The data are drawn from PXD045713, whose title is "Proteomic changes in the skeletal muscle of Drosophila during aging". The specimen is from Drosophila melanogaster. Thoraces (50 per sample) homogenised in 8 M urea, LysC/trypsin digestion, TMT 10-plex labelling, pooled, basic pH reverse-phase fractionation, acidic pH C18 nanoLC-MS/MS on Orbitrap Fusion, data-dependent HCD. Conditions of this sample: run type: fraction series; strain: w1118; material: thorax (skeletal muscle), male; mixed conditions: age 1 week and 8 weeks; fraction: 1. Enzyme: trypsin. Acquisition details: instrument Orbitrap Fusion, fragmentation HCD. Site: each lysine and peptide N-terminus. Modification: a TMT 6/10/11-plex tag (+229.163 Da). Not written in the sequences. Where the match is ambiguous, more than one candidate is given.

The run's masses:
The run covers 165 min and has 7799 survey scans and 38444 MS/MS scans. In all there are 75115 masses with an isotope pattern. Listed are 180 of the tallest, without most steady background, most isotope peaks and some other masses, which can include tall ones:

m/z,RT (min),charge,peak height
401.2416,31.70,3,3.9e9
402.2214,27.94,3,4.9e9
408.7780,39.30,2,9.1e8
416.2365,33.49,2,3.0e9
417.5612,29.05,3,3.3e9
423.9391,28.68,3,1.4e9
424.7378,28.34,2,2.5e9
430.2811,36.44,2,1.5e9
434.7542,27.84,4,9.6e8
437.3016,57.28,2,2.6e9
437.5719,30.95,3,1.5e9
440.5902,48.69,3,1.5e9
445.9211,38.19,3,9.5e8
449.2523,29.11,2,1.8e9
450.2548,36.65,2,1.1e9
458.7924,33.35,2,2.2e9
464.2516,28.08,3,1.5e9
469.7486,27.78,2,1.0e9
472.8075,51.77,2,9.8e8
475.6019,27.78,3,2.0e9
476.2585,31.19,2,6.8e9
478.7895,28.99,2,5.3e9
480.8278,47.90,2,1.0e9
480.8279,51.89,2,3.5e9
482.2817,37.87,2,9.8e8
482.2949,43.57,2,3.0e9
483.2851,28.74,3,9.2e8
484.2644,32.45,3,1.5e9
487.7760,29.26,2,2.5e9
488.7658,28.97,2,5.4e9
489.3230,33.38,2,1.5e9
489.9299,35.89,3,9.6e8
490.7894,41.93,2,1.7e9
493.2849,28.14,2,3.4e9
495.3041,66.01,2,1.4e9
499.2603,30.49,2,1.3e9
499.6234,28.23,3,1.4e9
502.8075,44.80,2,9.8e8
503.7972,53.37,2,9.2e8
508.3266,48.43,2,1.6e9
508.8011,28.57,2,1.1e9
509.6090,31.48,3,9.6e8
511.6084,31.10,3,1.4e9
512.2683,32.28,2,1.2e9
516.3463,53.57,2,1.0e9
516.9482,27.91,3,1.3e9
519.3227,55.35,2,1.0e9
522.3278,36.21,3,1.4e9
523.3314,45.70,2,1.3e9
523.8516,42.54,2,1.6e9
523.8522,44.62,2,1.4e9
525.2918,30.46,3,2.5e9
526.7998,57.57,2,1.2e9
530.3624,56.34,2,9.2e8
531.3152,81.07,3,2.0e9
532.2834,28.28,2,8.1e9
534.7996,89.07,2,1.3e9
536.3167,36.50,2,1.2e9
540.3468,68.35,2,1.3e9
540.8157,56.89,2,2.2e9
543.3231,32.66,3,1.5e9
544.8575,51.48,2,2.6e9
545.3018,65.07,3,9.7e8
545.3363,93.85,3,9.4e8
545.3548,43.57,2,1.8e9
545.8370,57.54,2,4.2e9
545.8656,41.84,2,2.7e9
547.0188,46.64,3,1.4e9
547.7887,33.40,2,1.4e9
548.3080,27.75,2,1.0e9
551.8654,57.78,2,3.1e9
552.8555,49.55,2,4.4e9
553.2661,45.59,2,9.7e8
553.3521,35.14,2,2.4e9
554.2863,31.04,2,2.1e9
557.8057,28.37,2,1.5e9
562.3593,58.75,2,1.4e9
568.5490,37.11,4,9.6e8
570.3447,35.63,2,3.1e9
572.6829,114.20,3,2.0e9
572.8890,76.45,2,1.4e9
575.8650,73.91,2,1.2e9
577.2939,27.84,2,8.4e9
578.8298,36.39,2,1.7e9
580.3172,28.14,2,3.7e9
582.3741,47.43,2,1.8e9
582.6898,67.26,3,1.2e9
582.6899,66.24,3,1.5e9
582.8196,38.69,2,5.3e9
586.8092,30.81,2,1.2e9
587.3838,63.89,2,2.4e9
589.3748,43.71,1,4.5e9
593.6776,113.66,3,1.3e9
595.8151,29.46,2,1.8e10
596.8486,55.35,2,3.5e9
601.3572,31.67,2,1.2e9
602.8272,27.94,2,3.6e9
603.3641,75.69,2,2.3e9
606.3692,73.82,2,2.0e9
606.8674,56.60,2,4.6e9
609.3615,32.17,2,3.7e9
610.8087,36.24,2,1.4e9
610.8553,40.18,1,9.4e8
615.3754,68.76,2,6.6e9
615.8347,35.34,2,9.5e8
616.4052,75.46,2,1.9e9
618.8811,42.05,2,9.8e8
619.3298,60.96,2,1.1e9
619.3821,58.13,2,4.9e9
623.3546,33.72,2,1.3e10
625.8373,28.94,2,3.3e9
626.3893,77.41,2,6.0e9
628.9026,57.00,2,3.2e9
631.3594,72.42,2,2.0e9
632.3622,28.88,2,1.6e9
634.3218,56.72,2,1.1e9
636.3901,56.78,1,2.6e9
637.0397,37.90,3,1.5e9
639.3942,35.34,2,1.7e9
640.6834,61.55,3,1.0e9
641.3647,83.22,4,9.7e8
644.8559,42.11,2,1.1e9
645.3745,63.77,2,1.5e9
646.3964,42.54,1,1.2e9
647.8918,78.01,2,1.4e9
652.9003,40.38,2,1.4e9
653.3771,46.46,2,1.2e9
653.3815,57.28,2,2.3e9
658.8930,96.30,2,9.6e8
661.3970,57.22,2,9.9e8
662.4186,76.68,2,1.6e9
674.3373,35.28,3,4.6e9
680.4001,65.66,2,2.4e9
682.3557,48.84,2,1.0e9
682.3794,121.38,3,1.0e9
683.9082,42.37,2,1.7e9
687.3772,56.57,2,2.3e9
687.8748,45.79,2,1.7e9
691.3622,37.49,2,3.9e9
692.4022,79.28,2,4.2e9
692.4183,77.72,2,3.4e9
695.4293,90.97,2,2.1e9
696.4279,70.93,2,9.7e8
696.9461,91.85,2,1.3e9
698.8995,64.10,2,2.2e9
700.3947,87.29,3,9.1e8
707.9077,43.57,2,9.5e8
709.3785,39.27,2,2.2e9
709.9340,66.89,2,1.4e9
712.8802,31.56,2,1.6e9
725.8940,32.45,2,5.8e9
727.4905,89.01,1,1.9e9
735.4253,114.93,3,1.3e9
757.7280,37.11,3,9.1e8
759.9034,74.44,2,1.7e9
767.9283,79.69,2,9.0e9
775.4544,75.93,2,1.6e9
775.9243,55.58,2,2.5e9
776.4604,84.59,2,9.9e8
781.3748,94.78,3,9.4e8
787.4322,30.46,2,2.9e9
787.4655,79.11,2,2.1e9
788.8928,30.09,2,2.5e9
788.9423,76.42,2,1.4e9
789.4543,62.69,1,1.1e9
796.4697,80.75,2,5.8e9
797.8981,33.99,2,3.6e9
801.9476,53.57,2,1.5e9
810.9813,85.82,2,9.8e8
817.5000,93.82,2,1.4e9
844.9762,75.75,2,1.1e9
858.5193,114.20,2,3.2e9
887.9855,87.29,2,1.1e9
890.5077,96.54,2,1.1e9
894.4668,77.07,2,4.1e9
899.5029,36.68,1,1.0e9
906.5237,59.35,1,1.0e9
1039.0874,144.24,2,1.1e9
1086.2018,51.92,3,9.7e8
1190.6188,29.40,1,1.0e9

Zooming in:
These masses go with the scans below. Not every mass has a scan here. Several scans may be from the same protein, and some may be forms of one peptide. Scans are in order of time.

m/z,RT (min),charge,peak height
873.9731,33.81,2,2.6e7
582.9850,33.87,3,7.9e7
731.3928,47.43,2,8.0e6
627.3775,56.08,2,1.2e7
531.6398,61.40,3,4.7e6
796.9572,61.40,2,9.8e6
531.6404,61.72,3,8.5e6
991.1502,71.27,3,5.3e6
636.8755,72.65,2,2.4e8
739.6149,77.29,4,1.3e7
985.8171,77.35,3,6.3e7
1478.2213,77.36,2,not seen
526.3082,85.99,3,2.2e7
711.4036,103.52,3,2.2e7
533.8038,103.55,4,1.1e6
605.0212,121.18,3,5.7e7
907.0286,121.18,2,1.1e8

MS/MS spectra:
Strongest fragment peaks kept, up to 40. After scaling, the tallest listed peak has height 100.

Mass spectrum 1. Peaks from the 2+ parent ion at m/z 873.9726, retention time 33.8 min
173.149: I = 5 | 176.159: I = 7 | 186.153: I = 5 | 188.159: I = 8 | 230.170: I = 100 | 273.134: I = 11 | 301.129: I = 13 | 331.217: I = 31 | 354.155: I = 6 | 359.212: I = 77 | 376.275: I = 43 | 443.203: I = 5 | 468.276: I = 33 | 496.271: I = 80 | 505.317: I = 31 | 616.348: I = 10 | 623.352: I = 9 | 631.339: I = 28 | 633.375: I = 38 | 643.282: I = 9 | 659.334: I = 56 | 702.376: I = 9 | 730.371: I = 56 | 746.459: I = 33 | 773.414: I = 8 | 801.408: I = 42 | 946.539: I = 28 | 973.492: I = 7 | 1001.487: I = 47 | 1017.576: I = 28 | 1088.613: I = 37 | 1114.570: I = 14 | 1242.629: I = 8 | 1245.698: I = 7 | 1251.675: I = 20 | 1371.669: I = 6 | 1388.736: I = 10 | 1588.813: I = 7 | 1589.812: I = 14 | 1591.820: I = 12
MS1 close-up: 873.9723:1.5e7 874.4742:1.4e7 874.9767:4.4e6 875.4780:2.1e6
Candidates, best first: {"EHYAAAEIQEK": "very strong"}
From: Spectrin alpha chain (alpha-Spec, P13395)
Ion assignments: 376.28 [y1] | 505.32 [y2] | 633.38 [y3] | 746.46 [y4] | 946.54 [y6] | 1017.58 [y7] | 1088.61 [y8] | 1251.68 [y9] | 1388.74 [y10] | 359.21 [b1] | 496.27 [b2] | 659.33 [b3] | 730.37 [b4] | 801.41 [b5] | 1001.49 [b7] | 1114.57 [b8] | 1242.63 [b9] | 1371.67 [b10] | 616.35 [y3-NH3] | 331.22 [a1] | 468.28 [a2] | 631.34 [a3] | 702.38 [a4] | 773.41 [a5] | 973.49 [a7] | 273.13 [HY-CO internal] | 301.13 [HY internal] | 443.20 [HYAA internal] | 230.17 [intact tag]

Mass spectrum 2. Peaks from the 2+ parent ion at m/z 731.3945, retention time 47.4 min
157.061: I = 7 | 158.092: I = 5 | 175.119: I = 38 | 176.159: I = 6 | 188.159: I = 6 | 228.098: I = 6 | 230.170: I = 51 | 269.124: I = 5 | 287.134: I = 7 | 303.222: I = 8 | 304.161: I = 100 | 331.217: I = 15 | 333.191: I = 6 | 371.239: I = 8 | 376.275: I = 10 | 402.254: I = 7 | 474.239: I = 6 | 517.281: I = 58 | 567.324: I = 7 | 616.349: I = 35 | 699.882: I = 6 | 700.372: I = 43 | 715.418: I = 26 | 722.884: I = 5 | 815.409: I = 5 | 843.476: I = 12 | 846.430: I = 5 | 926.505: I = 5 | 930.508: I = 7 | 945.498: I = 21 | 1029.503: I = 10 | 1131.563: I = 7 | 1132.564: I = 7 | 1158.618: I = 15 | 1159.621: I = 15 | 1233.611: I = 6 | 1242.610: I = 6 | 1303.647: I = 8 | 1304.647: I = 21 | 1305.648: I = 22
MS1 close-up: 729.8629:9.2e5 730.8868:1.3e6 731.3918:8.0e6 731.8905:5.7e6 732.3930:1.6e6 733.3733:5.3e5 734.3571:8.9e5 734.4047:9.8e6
Candidates, best first: {"TADVVQSLDER": "strong"}
From: Protein adenylyltransferase Fic (Fic, Q8SWV6)
Ion assignments: 175.12 [y1] | 304.16 [y2] | 846.43 [y7] | 945.50 [y8] | 1131.56 [y10] | 331.22 [b1] | 402.25 [b2] | 517.28 [b3] | 616.35 [b4] | 715.42 [b5] | 843.48 [b6] | 930.51 [b7] | 1158.62 [b9] | 158.09 [y1-NH3] | 287.13 [y2-NH3] | 303.22 [a1] | 230.17 [intact tag] | 1132.56 [y10 13C] | 1159.62 [b9 13C]

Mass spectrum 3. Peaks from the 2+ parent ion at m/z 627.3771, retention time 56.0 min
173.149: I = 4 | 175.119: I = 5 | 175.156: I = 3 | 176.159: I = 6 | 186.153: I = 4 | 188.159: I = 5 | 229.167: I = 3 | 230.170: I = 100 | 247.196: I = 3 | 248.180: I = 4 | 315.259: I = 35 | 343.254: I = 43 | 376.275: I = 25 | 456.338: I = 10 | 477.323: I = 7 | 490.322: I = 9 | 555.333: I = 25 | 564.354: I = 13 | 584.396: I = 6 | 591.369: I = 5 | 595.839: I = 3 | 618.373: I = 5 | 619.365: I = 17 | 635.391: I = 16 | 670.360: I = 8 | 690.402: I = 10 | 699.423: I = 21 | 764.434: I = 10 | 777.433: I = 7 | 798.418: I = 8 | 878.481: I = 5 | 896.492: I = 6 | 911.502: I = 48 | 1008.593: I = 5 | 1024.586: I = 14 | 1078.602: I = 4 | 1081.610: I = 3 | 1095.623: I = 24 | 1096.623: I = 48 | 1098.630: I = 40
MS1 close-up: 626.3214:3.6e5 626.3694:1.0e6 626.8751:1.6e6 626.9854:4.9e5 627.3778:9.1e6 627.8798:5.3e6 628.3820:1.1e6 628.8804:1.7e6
Candidates, best first: {"IFEASTK": "very strong"}
From: Venom dipeptidyl peptidase 4 (Dmel\CG11034, Q9VMM2)
Ion assignments: 376.28 [y1] | 477.32 [y2] | 564.35 [y3] | 635.39 [y4] | 764.43 [y5] | 911.50 [y6] | 343.25 [b1] | 490.32 [b2] | 619.37 [b3] | 690.40 [b4] | 777.43 [b5] | 878.48 [b6] | 315.26 [a1] | 591.37 [a3] | 618.37 [precursor-H2O^2+] | 230.17 [intact tag]

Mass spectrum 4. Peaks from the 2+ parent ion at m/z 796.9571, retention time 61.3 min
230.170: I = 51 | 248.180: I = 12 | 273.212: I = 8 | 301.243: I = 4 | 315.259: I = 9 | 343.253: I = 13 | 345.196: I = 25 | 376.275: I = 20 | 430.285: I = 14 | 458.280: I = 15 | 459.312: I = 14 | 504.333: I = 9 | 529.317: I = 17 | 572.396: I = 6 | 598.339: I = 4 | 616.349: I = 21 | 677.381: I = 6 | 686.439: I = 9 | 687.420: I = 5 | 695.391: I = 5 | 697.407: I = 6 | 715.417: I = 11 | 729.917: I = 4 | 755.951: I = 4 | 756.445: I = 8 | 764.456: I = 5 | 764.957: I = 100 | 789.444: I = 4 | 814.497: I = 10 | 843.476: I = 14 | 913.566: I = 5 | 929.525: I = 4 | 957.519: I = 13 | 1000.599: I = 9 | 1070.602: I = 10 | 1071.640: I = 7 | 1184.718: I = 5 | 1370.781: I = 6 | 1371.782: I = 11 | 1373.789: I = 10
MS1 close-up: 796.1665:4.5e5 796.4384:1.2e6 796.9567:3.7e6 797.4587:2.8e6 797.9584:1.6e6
Candidates, best first: {"DLASVQNLM[Oxidation]K": "very strong"}
From: Spectrin alpha chain (alpha-Spec, P13395)
Ion assignments: 376.28 [y1] | 345.20 [b1] | 458.28 [b2] | 529.32 [b3] | 616.35 [b4] | 715.42 [b5] | 843.48 [b6] | 957.52 [b7] | 1070.60 [b8] | 459.31 [y2-CH4SO] | 572.40 [y3-CH4SO] | 686.44 [y4-CH4SO] | 814.50 [y5-CH4SO] | 913.57 [y6-CH4SO] | 1000.60 [y7-CH4SO] | 1071.64 [y8-CH4SO] | 1184.72 [y9-CH4SO] | 598.34 [b4-H2O] | 697.41 [b5-H2O] | 430.29 [a2] | 687.42 [a5] | 929.53 [a7] | 764.96 [precursor-CH4SO^2+] | 230.17 [intact tag]

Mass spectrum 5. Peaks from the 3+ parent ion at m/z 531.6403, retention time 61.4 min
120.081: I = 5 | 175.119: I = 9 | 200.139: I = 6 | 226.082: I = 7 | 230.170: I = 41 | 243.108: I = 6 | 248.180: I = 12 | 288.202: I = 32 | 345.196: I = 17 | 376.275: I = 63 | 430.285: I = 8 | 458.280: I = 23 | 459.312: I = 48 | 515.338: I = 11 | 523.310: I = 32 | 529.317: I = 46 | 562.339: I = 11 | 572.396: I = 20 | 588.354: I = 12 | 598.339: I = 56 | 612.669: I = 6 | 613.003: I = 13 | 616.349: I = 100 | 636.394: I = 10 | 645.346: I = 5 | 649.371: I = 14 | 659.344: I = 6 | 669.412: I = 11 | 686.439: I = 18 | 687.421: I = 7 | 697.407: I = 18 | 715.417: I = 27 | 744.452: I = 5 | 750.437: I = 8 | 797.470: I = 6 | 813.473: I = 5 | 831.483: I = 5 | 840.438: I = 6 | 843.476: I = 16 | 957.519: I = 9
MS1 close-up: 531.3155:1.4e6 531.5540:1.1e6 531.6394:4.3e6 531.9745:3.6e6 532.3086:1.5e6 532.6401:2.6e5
Same neutral mass as scan 4, at another charge and at about the same time. The peaks in common include scan 4's b1, b2, b3, b4, b5, b6, b7 and y1.
Candidates, best first: {"DLASVQNLM[Oxidation]K": "very strong"}
From: Spectrin alpha chain (alpha-Spec, P13395)
Ion assignments: 376.28 [y1] | 523.31 [y2] | 636.39 [y3] | 750.44 [y4] | 345.20 [b1] | 458.28 [b2] | 529.32 [b3] | 616.35 [b4] | 715.42 [b5] | 843.48 [b6] | 957.52 [b7] | 459.31 [y2-CH4SO] | 572.40 [y3-CH4SO] | 686.44 [y4-CH4SO] | 598.34 [b4-H2O] | 697.41 [b5-H2O] | 430.29 [a2] | 588.35 [a4] | 687.42 [a5] | 243.11 [QN internal] | 230.17 [intact tag]

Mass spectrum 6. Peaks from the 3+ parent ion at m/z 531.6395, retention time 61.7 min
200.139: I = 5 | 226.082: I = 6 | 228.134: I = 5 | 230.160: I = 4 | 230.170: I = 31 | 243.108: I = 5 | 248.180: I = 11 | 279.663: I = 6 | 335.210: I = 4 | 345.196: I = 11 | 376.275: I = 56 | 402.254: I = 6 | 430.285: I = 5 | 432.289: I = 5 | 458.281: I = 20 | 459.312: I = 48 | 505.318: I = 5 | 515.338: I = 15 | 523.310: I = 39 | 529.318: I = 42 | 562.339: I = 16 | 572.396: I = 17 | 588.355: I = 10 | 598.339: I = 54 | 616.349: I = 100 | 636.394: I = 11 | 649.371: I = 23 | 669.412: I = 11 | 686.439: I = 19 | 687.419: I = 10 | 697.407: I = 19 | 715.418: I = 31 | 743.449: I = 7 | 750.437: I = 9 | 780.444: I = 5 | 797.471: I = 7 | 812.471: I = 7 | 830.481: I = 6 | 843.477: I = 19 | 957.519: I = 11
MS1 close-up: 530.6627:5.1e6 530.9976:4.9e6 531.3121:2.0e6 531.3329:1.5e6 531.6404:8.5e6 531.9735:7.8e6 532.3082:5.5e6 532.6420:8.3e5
Same precursor as scan 5 and at about the same time. The peaks in common include scan 5's b4, b5, b6, b7, y1, y2, y3 and y4.
Candidates, best first: {"DLASVQNLM[Oxidation]K": "very strong"}
From: Spectrin alpha chain (alpha-Spec, P13395)
Ion assignments: 376.28 [y1] | 523.31 [y2] | 636.39 [y3] | 750.44 [y4] | 345.20 [b1] | 458.28 [b2] | 529.32 [b3] | 616.35 [b4] | 715.42 [b5] | 843.48 [b6] | 957.52 [b7] | 459.31 [y2-CH4SO] | 572.40 [y3-CH4SO] | 686.44 [y4-CH4SO] | 598.34 [b4-H2O] | 697.41 [b5-H2O] | 430.29 [a2] | 588.36 [a4] | 687.42 [a5] | 200.14 [VQ-CO internal] | 228.13 [VQ internal] | 243.11 [QN internal] | 230.17 [intact tag]
Further peaks fit a co-eluting peptide: TALLDSLSGEK/3 at m/z 531.31, with 402.25 [b2] | 505.32 [y2] | 515.34 [b3] | 562.34 [y3] | 649.37 [y4] | 743.45 [b5] | 830.48 [b6]

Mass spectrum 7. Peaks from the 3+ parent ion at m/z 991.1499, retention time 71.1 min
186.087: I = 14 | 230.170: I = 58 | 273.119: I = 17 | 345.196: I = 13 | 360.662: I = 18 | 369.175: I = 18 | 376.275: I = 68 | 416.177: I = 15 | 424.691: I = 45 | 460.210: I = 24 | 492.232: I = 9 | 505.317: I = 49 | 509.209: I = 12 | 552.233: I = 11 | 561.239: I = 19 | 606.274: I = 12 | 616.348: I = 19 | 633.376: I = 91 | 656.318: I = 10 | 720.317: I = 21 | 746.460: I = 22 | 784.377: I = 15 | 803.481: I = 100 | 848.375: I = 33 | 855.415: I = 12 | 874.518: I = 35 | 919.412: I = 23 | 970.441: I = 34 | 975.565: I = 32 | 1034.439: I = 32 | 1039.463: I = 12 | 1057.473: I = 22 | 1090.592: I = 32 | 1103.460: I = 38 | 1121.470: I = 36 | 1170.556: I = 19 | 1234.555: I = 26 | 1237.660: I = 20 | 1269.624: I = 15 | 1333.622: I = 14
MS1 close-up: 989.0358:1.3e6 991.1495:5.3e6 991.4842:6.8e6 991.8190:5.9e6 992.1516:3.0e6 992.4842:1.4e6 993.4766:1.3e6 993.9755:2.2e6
Candidates, best first: {"DM[Oxidation]NNQADSLVESGQFDTAGIQEK": "very strong"}
From: Spectrin alpha chain (alpha-Spec, P13395)
Ion assignments: 376.28 [y1] | 505.32 [y2] | 633.38 [y3] | 746.46 [y4] | 803.48 [y5] | 874.52 [y6] | 975.57 [y7] | 1090.59 [y8] | 1237.66 [y9] | 345.20 [b1] | 492.23 [b2] | 606.27 [b3] | 720.32 [b4] | 848.38 [b5] | 919.41 [b6] | 1034.44 [b7] | 1121.47 [b8] | 1234.56 [b9] | 1333.62 [b10] | 616.35 [y3-NH3] | 656.32 [b4-CH4SO] | 784.38 [b5-CH4SO] | 855.42 [b6-CH4SO] | 970.44 [b7-CH4SO] | 1057.47 [b8-CH4SO] | 1103.46 [b8-H2O] | 1170.56 [b9-CH4SO] | 1269.62 [b10-CH4SO] | 186.09 [GQ internal] | 273.12 [SGQ internal] | 230.17 [intact tag]

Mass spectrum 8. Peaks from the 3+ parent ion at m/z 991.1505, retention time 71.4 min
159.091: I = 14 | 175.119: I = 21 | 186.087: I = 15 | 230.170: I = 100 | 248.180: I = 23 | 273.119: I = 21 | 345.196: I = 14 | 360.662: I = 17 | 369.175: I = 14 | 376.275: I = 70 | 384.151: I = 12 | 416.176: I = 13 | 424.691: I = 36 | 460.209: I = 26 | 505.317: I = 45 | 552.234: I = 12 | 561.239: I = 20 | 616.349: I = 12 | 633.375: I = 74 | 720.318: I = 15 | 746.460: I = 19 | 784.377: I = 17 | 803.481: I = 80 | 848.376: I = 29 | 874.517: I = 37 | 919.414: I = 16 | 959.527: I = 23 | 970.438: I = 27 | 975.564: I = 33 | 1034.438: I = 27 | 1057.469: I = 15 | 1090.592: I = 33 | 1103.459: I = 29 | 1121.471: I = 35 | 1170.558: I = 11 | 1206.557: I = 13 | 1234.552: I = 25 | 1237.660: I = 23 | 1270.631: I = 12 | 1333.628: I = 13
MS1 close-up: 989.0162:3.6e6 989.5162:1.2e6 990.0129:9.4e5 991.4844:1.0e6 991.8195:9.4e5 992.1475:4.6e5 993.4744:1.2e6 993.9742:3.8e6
Same precursor as scan 7 and at about the same time. The peaks in common include that scan's y2, y3, y4, y5, y6, y7, y8 and y9.
Candidates, best first: {"DM[Oxidation]NNQADSLVESGQFDTAGIQEK": "very strong"}
From: Spectrin alpha chain (alpha-Spec, P13395)
Ion assignments: 376.28 [y1] | 505.32 [y2] | 633.38 [y3] | 746.46 [y4] | 803.48 [y5] | 874.52 [y6] | 975.56 [y7] | 1090.59 [y8] | 1237.66 [y9] | 345.20 [b1] | 720.32 [b4] | 848.38 [b5] | 919.41 [b6] | 1034.44 [b7] | 1121.47 [b8] | 1234.55 [b9] | 1333.63 [b10] | 616.35 [y3-NH3] | 784.38 [b5-CH4SO] | 970.44 [b7-CH4SO] | 1057.47 [b8-CH4SO] | 1103.46 [b8-H2O] | 1170.56 [b9-CH4SO] | 1206.56 [a9] | 186.09 [GQ internal] | 273.12 [SGQ internal] | 230.17 [intact tag]

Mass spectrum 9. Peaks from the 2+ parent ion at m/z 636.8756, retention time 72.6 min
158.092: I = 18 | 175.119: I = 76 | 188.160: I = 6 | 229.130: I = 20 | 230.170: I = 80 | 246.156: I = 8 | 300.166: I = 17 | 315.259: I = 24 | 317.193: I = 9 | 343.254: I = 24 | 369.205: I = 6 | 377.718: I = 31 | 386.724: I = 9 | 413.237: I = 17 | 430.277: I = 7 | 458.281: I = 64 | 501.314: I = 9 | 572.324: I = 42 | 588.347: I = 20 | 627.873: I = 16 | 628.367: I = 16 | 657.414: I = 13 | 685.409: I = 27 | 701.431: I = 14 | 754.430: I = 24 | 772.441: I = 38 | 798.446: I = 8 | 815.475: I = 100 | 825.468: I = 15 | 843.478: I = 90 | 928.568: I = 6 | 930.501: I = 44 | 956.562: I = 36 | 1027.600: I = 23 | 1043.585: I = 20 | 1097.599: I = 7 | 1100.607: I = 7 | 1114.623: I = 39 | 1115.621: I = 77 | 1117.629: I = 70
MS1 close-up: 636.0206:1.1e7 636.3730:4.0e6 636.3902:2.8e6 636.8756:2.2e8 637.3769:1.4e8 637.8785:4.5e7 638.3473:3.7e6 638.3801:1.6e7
Candidates, best first: {"LDNLSALAAR": "very strong"}
From: Spectrin alpha chain (alpha-Spec, P13395)
Ion assignments: 175.12 [y1] | 246.16 [y2] | 317.19 [y3] | 430.28 [y4] | 501.31 [y5] | 588.35 [y6] | 701.43 [y7] | 815.48 [y8] | 930.50 [y9] | 343.25 [b1] | 458.28 [b2] | 572.32 [b3] | 685.41 [b4] | 772.44 [b5] | 843.48 [b6] | 956.56 [b7] | 1027.60 [b8] | 158.09 [y1-NH3] | 229.13 [y2-NH3] | 300.17 [y3-NH3] | 798.45 [y8-NH3] | 754.43 [b5-H2O] | 825.47 [b6-H2O] | 315.26 [a1] | 657.41 [a4] | 928.57 [a7] | 627.87 [precursor-H2O^2+] | 628.37 [precursor-NH3^2+] | 230.17 [intact tag]

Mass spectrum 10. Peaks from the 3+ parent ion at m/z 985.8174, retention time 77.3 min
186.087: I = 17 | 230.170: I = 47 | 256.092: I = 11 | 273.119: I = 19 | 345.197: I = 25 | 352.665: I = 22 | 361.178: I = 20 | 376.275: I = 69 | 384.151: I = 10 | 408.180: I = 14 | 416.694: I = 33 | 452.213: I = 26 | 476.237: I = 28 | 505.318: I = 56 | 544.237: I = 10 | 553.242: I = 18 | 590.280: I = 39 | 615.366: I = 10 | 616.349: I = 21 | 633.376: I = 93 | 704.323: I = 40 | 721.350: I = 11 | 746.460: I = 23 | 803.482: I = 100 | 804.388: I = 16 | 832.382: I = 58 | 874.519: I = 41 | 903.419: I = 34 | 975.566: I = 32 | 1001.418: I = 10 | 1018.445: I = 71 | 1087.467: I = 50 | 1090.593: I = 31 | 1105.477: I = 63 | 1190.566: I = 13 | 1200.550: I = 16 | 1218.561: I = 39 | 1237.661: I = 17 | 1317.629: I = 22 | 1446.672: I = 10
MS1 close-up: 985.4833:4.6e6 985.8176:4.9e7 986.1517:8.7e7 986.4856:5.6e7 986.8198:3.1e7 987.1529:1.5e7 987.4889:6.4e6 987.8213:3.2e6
Against scan 7, this peptide measures about 16.00 Da lighter. Recurring here: that scan's y2, y3, y4, y5, y6, y7, y8 and y9. Moved by the same mass: scan 7's b2 to 476.24, b3 to 590.28, b4 to 704.32, b5 to 832.38, b6 to 903.42.
Candidates, best first: {"DMNNQADSLVESGQFDTAGIQEK": "very strong"}
From: Spectrin alpha chain (alpha-Spec, P13395)
Ion assignments: 376.28 [y1] | 505.32 [y2] | 633.38 [y3] | 746.46 [y4] | 803.48 [y5] | 874.52 [y6] | 975.57 [y7] | 1090.59 [y8] | 1237.66 [y9] | 345.20 [b1] | 476.24 [b2] | 590.28 [b3] | 704.32 [b4] | 832.38 [b5] | 903.42 [b6] | 1018.45 [b7] | 1105.48 [b8] | 1218.56 [b9] | 1317.63 [b10] | 1446.67 [b11] | 615.37 [y3-H2O] | 616.35 [y3-NH3] | 1001.42 [b7-NH3] | 1087.47 [b8-H2O] | 1200.55 [b9-H2O] | 804.39 [a5] | 1190.57 [a9] | 186.09 [GQ internal] | 273.12 [SGQ internal] | 230.17 [intact tag]

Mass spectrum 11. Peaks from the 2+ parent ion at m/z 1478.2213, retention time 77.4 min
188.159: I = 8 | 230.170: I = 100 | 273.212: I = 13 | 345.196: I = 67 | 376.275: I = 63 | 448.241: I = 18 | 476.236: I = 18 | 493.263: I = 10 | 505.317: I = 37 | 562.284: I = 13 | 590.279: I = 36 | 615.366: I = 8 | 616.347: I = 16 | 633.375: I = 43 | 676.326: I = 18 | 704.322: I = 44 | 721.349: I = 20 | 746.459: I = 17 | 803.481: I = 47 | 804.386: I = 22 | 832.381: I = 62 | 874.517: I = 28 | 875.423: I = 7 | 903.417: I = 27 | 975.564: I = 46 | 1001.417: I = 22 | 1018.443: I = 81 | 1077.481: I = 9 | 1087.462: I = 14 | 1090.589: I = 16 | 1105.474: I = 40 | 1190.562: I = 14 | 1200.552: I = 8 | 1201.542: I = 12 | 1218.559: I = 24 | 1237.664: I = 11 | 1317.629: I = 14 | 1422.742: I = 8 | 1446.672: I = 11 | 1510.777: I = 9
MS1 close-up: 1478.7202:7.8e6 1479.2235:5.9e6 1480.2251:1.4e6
Same neutral mass as scan 10, at another charge and at about the same time. The peaks in common include that scan's y2, y3, y4, y5, y6, y7, y8 and y9.
Candidates, best first: {"DMNNQADSLVESGQFDTAGIQEK": "very strong"}
From: Spectrin alpha chain (alpha-Spec, P13395)
Ion assignments: 376.28 [y1] | 505.32 [y2] | 633.38 [y3] | 746.46 [y4] | 803.48 [y5] | 874.52 [y6] | 975.56 [y7] | 1090.59 [y8] | 1237.66 [y9] | 1422.74 [y11] | 345.20 [b1] | 476.24 [b2] | 590.28 [b3] | 704.32 [b4] | 832.38 [b5] | 903.42 [b6] | 1018.44 [b7] | 1105.47 [b8] | 1218.56 [b9] | 1317.63 [b10] | 1446.67 [b11] | 615.37 [y3-H2O] | 616.35 [y3-NH3] | 1001.42 [b7-NH3] | 1087.46 [b8-H2O] | 1200.55 [b9-H2O] | 1201.54 [b9-NH3] | 448.24 [a2] | 562.28 [a3] | 676.33 [a4] | 804.39 [a5] | 875.42 [a6] | 1077.48 [a8] | 1190.56 [a9] | 230.17 [intact tag]

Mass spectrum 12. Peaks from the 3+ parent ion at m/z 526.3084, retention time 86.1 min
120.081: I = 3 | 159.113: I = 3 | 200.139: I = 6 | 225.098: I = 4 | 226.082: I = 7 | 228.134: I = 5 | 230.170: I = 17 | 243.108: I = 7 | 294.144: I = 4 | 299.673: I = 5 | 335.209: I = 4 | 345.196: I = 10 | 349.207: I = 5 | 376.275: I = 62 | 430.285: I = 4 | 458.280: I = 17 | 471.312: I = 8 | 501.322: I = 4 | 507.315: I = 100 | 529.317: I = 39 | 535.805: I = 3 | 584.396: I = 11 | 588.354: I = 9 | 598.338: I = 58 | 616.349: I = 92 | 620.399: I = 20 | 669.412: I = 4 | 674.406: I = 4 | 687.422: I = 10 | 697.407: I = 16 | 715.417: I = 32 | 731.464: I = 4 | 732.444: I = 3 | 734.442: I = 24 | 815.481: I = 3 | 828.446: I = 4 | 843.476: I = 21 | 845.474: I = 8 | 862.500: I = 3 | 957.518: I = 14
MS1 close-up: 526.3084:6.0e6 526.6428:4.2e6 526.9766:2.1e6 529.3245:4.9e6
Relative to scan 6, this peptide measures about 15.99 Da lighter. The peaks in common include scan 6's b1, b2, b3, b4, b5, b6, b7 and y1. Moved by the same mass: that scan's y2 to 507.32, y3 to 620.40, y4 to 734.44.
Candidates, best first: {"DLASVQNLMK": "very strong"}
From: Spectrin alpha chain (alpha-Spec, P13395)
Ion assignments: 376.28 [y1] | 507.32 [y2] | 620.40 [y3] | 734.44 [y4] | 862.50 [y5] | 345.20 [b1] | 458.28 [b2] | 529.32 [b3] | 616.35 [b4] | 715.42 [b5] | 843.48 [b6] | 957.52 [b7] | 845.47 [y5-NH3] | 598.34 [b4-H2O] | 697.41 [b5-H2O] | 430.29 [a2] | 501.32 [a3] | 588.35 [a4] | 687.42 [a5] | 815.48 [a6] | 200.14 [VQ-CO internal] | 228.13 [VQ internal] | 243.11 [QN internal] | 230.17 [intact tag]

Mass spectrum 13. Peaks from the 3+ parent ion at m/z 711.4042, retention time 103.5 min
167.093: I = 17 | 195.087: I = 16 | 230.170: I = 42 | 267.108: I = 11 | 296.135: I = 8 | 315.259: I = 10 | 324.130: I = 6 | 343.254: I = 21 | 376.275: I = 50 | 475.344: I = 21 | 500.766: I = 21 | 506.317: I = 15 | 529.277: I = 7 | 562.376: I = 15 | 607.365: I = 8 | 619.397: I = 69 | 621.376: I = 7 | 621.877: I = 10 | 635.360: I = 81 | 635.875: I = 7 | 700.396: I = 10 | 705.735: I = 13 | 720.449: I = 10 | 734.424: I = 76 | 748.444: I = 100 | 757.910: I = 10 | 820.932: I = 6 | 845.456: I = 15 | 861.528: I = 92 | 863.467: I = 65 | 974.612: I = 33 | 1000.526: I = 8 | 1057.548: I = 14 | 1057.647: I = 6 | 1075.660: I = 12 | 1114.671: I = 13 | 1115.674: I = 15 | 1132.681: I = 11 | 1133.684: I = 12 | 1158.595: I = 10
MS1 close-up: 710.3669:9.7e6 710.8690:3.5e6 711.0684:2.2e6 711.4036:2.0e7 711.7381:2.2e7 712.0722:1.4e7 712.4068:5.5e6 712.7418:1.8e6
Candidates, best first: {"LYEILLTGHEDGSVK": "very strong"}
From: Lethal(2) giant larvae protein (l(2)gl, P08111)
Ion assignments: 376.28 [y1] | 475.34 [y2] | 562.38 [y3] | 619.40 [y4] | 734.42 [y5] | 863.47 [y6] | 1000.53 [y7] | 500.77 [y7^2+] | 1057.55 [y8] | 529.28 [y8^2+] | 1158.60 [y9] | 343.25 [b1] | 506.32 [b2] | 635.36 [b3] | 748.44 [b4] | 861.53 [b5] | 974.61 [b6] | 1075.66 [b7] | 1132.68 [b8] | 845.46 [y6-H2O] | 1057.65 [b7-H2O] | 1114.67 [b8-H2O] | 315.26 [a1] | 607.37 [a3] | 720.45 [a4] | 705.74 [precursor-NH3^3+] | 167.09 [GH-CO internal] | 195.09 [GH internal] | 267.11 [HE internal] | 296.14 [TGH internal] | 324.13 [GHE internal] | 230.17 [intact tag] | 1115.67 [b8-H2O 13C] | 1133.68 [b8 13C]

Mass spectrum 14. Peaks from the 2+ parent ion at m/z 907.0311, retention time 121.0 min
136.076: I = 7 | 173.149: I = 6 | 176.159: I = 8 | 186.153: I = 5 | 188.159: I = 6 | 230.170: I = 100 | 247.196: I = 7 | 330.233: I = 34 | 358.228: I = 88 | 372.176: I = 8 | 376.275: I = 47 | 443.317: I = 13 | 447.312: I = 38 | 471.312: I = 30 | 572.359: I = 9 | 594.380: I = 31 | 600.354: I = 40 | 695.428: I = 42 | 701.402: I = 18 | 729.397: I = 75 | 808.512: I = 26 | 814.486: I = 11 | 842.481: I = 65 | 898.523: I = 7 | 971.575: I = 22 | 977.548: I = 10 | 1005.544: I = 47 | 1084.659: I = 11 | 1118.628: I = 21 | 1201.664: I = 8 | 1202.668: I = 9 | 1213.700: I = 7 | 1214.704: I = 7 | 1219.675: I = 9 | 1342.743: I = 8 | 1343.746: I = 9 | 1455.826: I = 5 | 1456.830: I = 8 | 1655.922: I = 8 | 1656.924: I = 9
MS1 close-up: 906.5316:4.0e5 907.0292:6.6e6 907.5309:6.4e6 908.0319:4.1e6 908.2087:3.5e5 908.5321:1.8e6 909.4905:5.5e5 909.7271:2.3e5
Candidates, best first: {"QIEELYLTFAK": "very strong"}
From: Spectrin alpha chain (alpha-Spec, P13395)
Ion assignments: 376.28 [y1] | 447.31 [y2] | 594.38 [y3] | 695.43 [y4] | 808.51 [y5] | 971.58 [y6] | 1084.66 [y7] | 1213.70 [y8] | 1342.74 [y9] | 1455.83 [y10] | 358.23 [b1] | 471.31 [b2] | 600.35 [b3] | 729.40 [b4] | 842.48 [b5] | 1005.54 [b6] | 1118.63 [b7] | 1219.68 [b8] | 1201.66 [b8-H2O] | 330.23 [a1] | 443.32 [a2] | 572.36 [a3] | 701.40 [a4] | 814.49 [a5] | 977.55 [a6] | 898.52 [precursor-NH3^2+] | 372.18 [IEE internal] | 136.08 [immonium Y] | 230.17 [intact tag] | 1202.67 [b8-H2O 13C] | 1214.70 [y8 13C] | 1343.75 [y9 13C] | 1456.83 [y10 13C]

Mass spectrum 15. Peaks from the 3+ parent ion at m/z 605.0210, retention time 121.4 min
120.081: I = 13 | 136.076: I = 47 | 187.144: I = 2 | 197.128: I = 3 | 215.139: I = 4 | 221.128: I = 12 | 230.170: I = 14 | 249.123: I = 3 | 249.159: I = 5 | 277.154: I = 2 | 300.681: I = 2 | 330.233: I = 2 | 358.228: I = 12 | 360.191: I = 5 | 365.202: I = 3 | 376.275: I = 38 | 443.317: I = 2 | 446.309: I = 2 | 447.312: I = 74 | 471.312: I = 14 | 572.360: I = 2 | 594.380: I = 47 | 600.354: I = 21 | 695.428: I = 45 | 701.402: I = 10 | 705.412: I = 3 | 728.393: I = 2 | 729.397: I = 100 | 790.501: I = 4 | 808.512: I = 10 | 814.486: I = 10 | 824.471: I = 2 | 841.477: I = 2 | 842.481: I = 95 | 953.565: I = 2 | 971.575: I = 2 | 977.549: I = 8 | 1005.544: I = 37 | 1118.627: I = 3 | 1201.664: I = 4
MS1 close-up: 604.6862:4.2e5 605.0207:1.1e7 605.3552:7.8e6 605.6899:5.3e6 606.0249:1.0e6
Same neutral mass as scan 14, in a different charge state and at about the same time. The peaks in common include that scan's b6, b7, y1, y2, y3, y4, y5 and y6.
Candidates, best first: {"QIEELYLTFAK": "very strong"}
From: Spectrin alpha chain (alpha-Spec, P13395)
Ion assignments: 376.28 [y1] | 447.31 [y2] | 594.38 [y3] | 695.43 [y4] | 808.51 [y5] | 971.58 [y6] | 358.23 [b1] | 471.31 [b2] | 600.35 [b3] | 729.40 [b4] | 842.48 [b5] | 1005.54 [b6] | 1118.63 [b7] | 790.50 [y5-H2O] | 953.57 [y6-H2O] | 824.47 [b5-H2O] | 1201.66 [b8-H2O] | 330.23 [a1] | 443.32 [a2] | 572.36 [a3] | 701.40 [a4] | 814.49 [a5] | 977.55 [a6] | 187.14 [LT-CO internal] | 197.13 [LT-H2O internal] | 215.14 [LT internal] | 221.13 [TF-CO internal] | 249.12 [TF internal] | 249.16 [LY-CO internal] | 277.15 [LY internal] | 120.08 [immonium F] | 136.08 [immonium Y] | 230.17 [intact tag]

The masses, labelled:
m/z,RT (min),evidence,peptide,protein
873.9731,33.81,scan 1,EHYAAAEIQEK,alpha-Spec
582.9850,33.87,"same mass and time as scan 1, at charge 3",EHYAAAEIQEK,alpha-Spec
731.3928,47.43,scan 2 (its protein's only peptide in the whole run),TADVVQSLDER,Fic (rests on one peptide)
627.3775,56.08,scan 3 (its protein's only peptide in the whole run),IFEASTK,Venom dipeptidyl peptidase 4 (Q9VMM2) (rests on one peptide)
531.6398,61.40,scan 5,DLASVQNLM[Oxidation]K,alpha-Spec
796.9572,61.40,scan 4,DLASVQNLM[Oxidation]K,alpha-Spec
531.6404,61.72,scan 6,DLASVQNLM[Oxidation]K,alpha-Spec
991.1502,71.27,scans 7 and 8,DM[Oxidation]NNQADSLVESGQFDTAGIQEK,alpha-Spec
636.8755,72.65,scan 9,LDNLSALAAR,alpha-Spec
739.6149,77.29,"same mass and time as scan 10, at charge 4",DMNNQADSLVESGQFDTAGIQEK,alpha-Spec
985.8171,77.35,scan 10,DMNNQADSLVESGQFDTAGIQEK,alpha-Spec
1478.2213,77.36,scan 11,DMNNQADSLVESGQFDTAGIQEK,alpha-Spec
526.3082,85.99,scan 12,DLASVQNLMK,alpha-Spec
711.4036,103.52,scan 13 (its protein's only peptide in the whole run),LYEILLTGHEDGSVK,l(2)gl (rests on one peptide)
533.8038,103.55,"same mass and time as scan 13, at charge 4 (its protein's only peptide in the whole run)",LYEILLTGHEDGSVK,l(2)gl (rests on one peptide)
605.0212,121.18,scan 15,QIEELYLTFAK,alpha-Spec
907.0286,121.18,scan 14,QIEELYLTFAK,alpha-Spec

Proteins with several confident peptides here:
- Scans 1, 4, 5, 6, 7, 8, 9, 10, 11, 12, 14 and 15: 5 peptides of Spectrin alpha chain (alpha-Spec, P13395). These scans cover residues 434-444, 1637-1646, 1664-1686, 1906-1915 and 2036-2046 of its 2415 residues.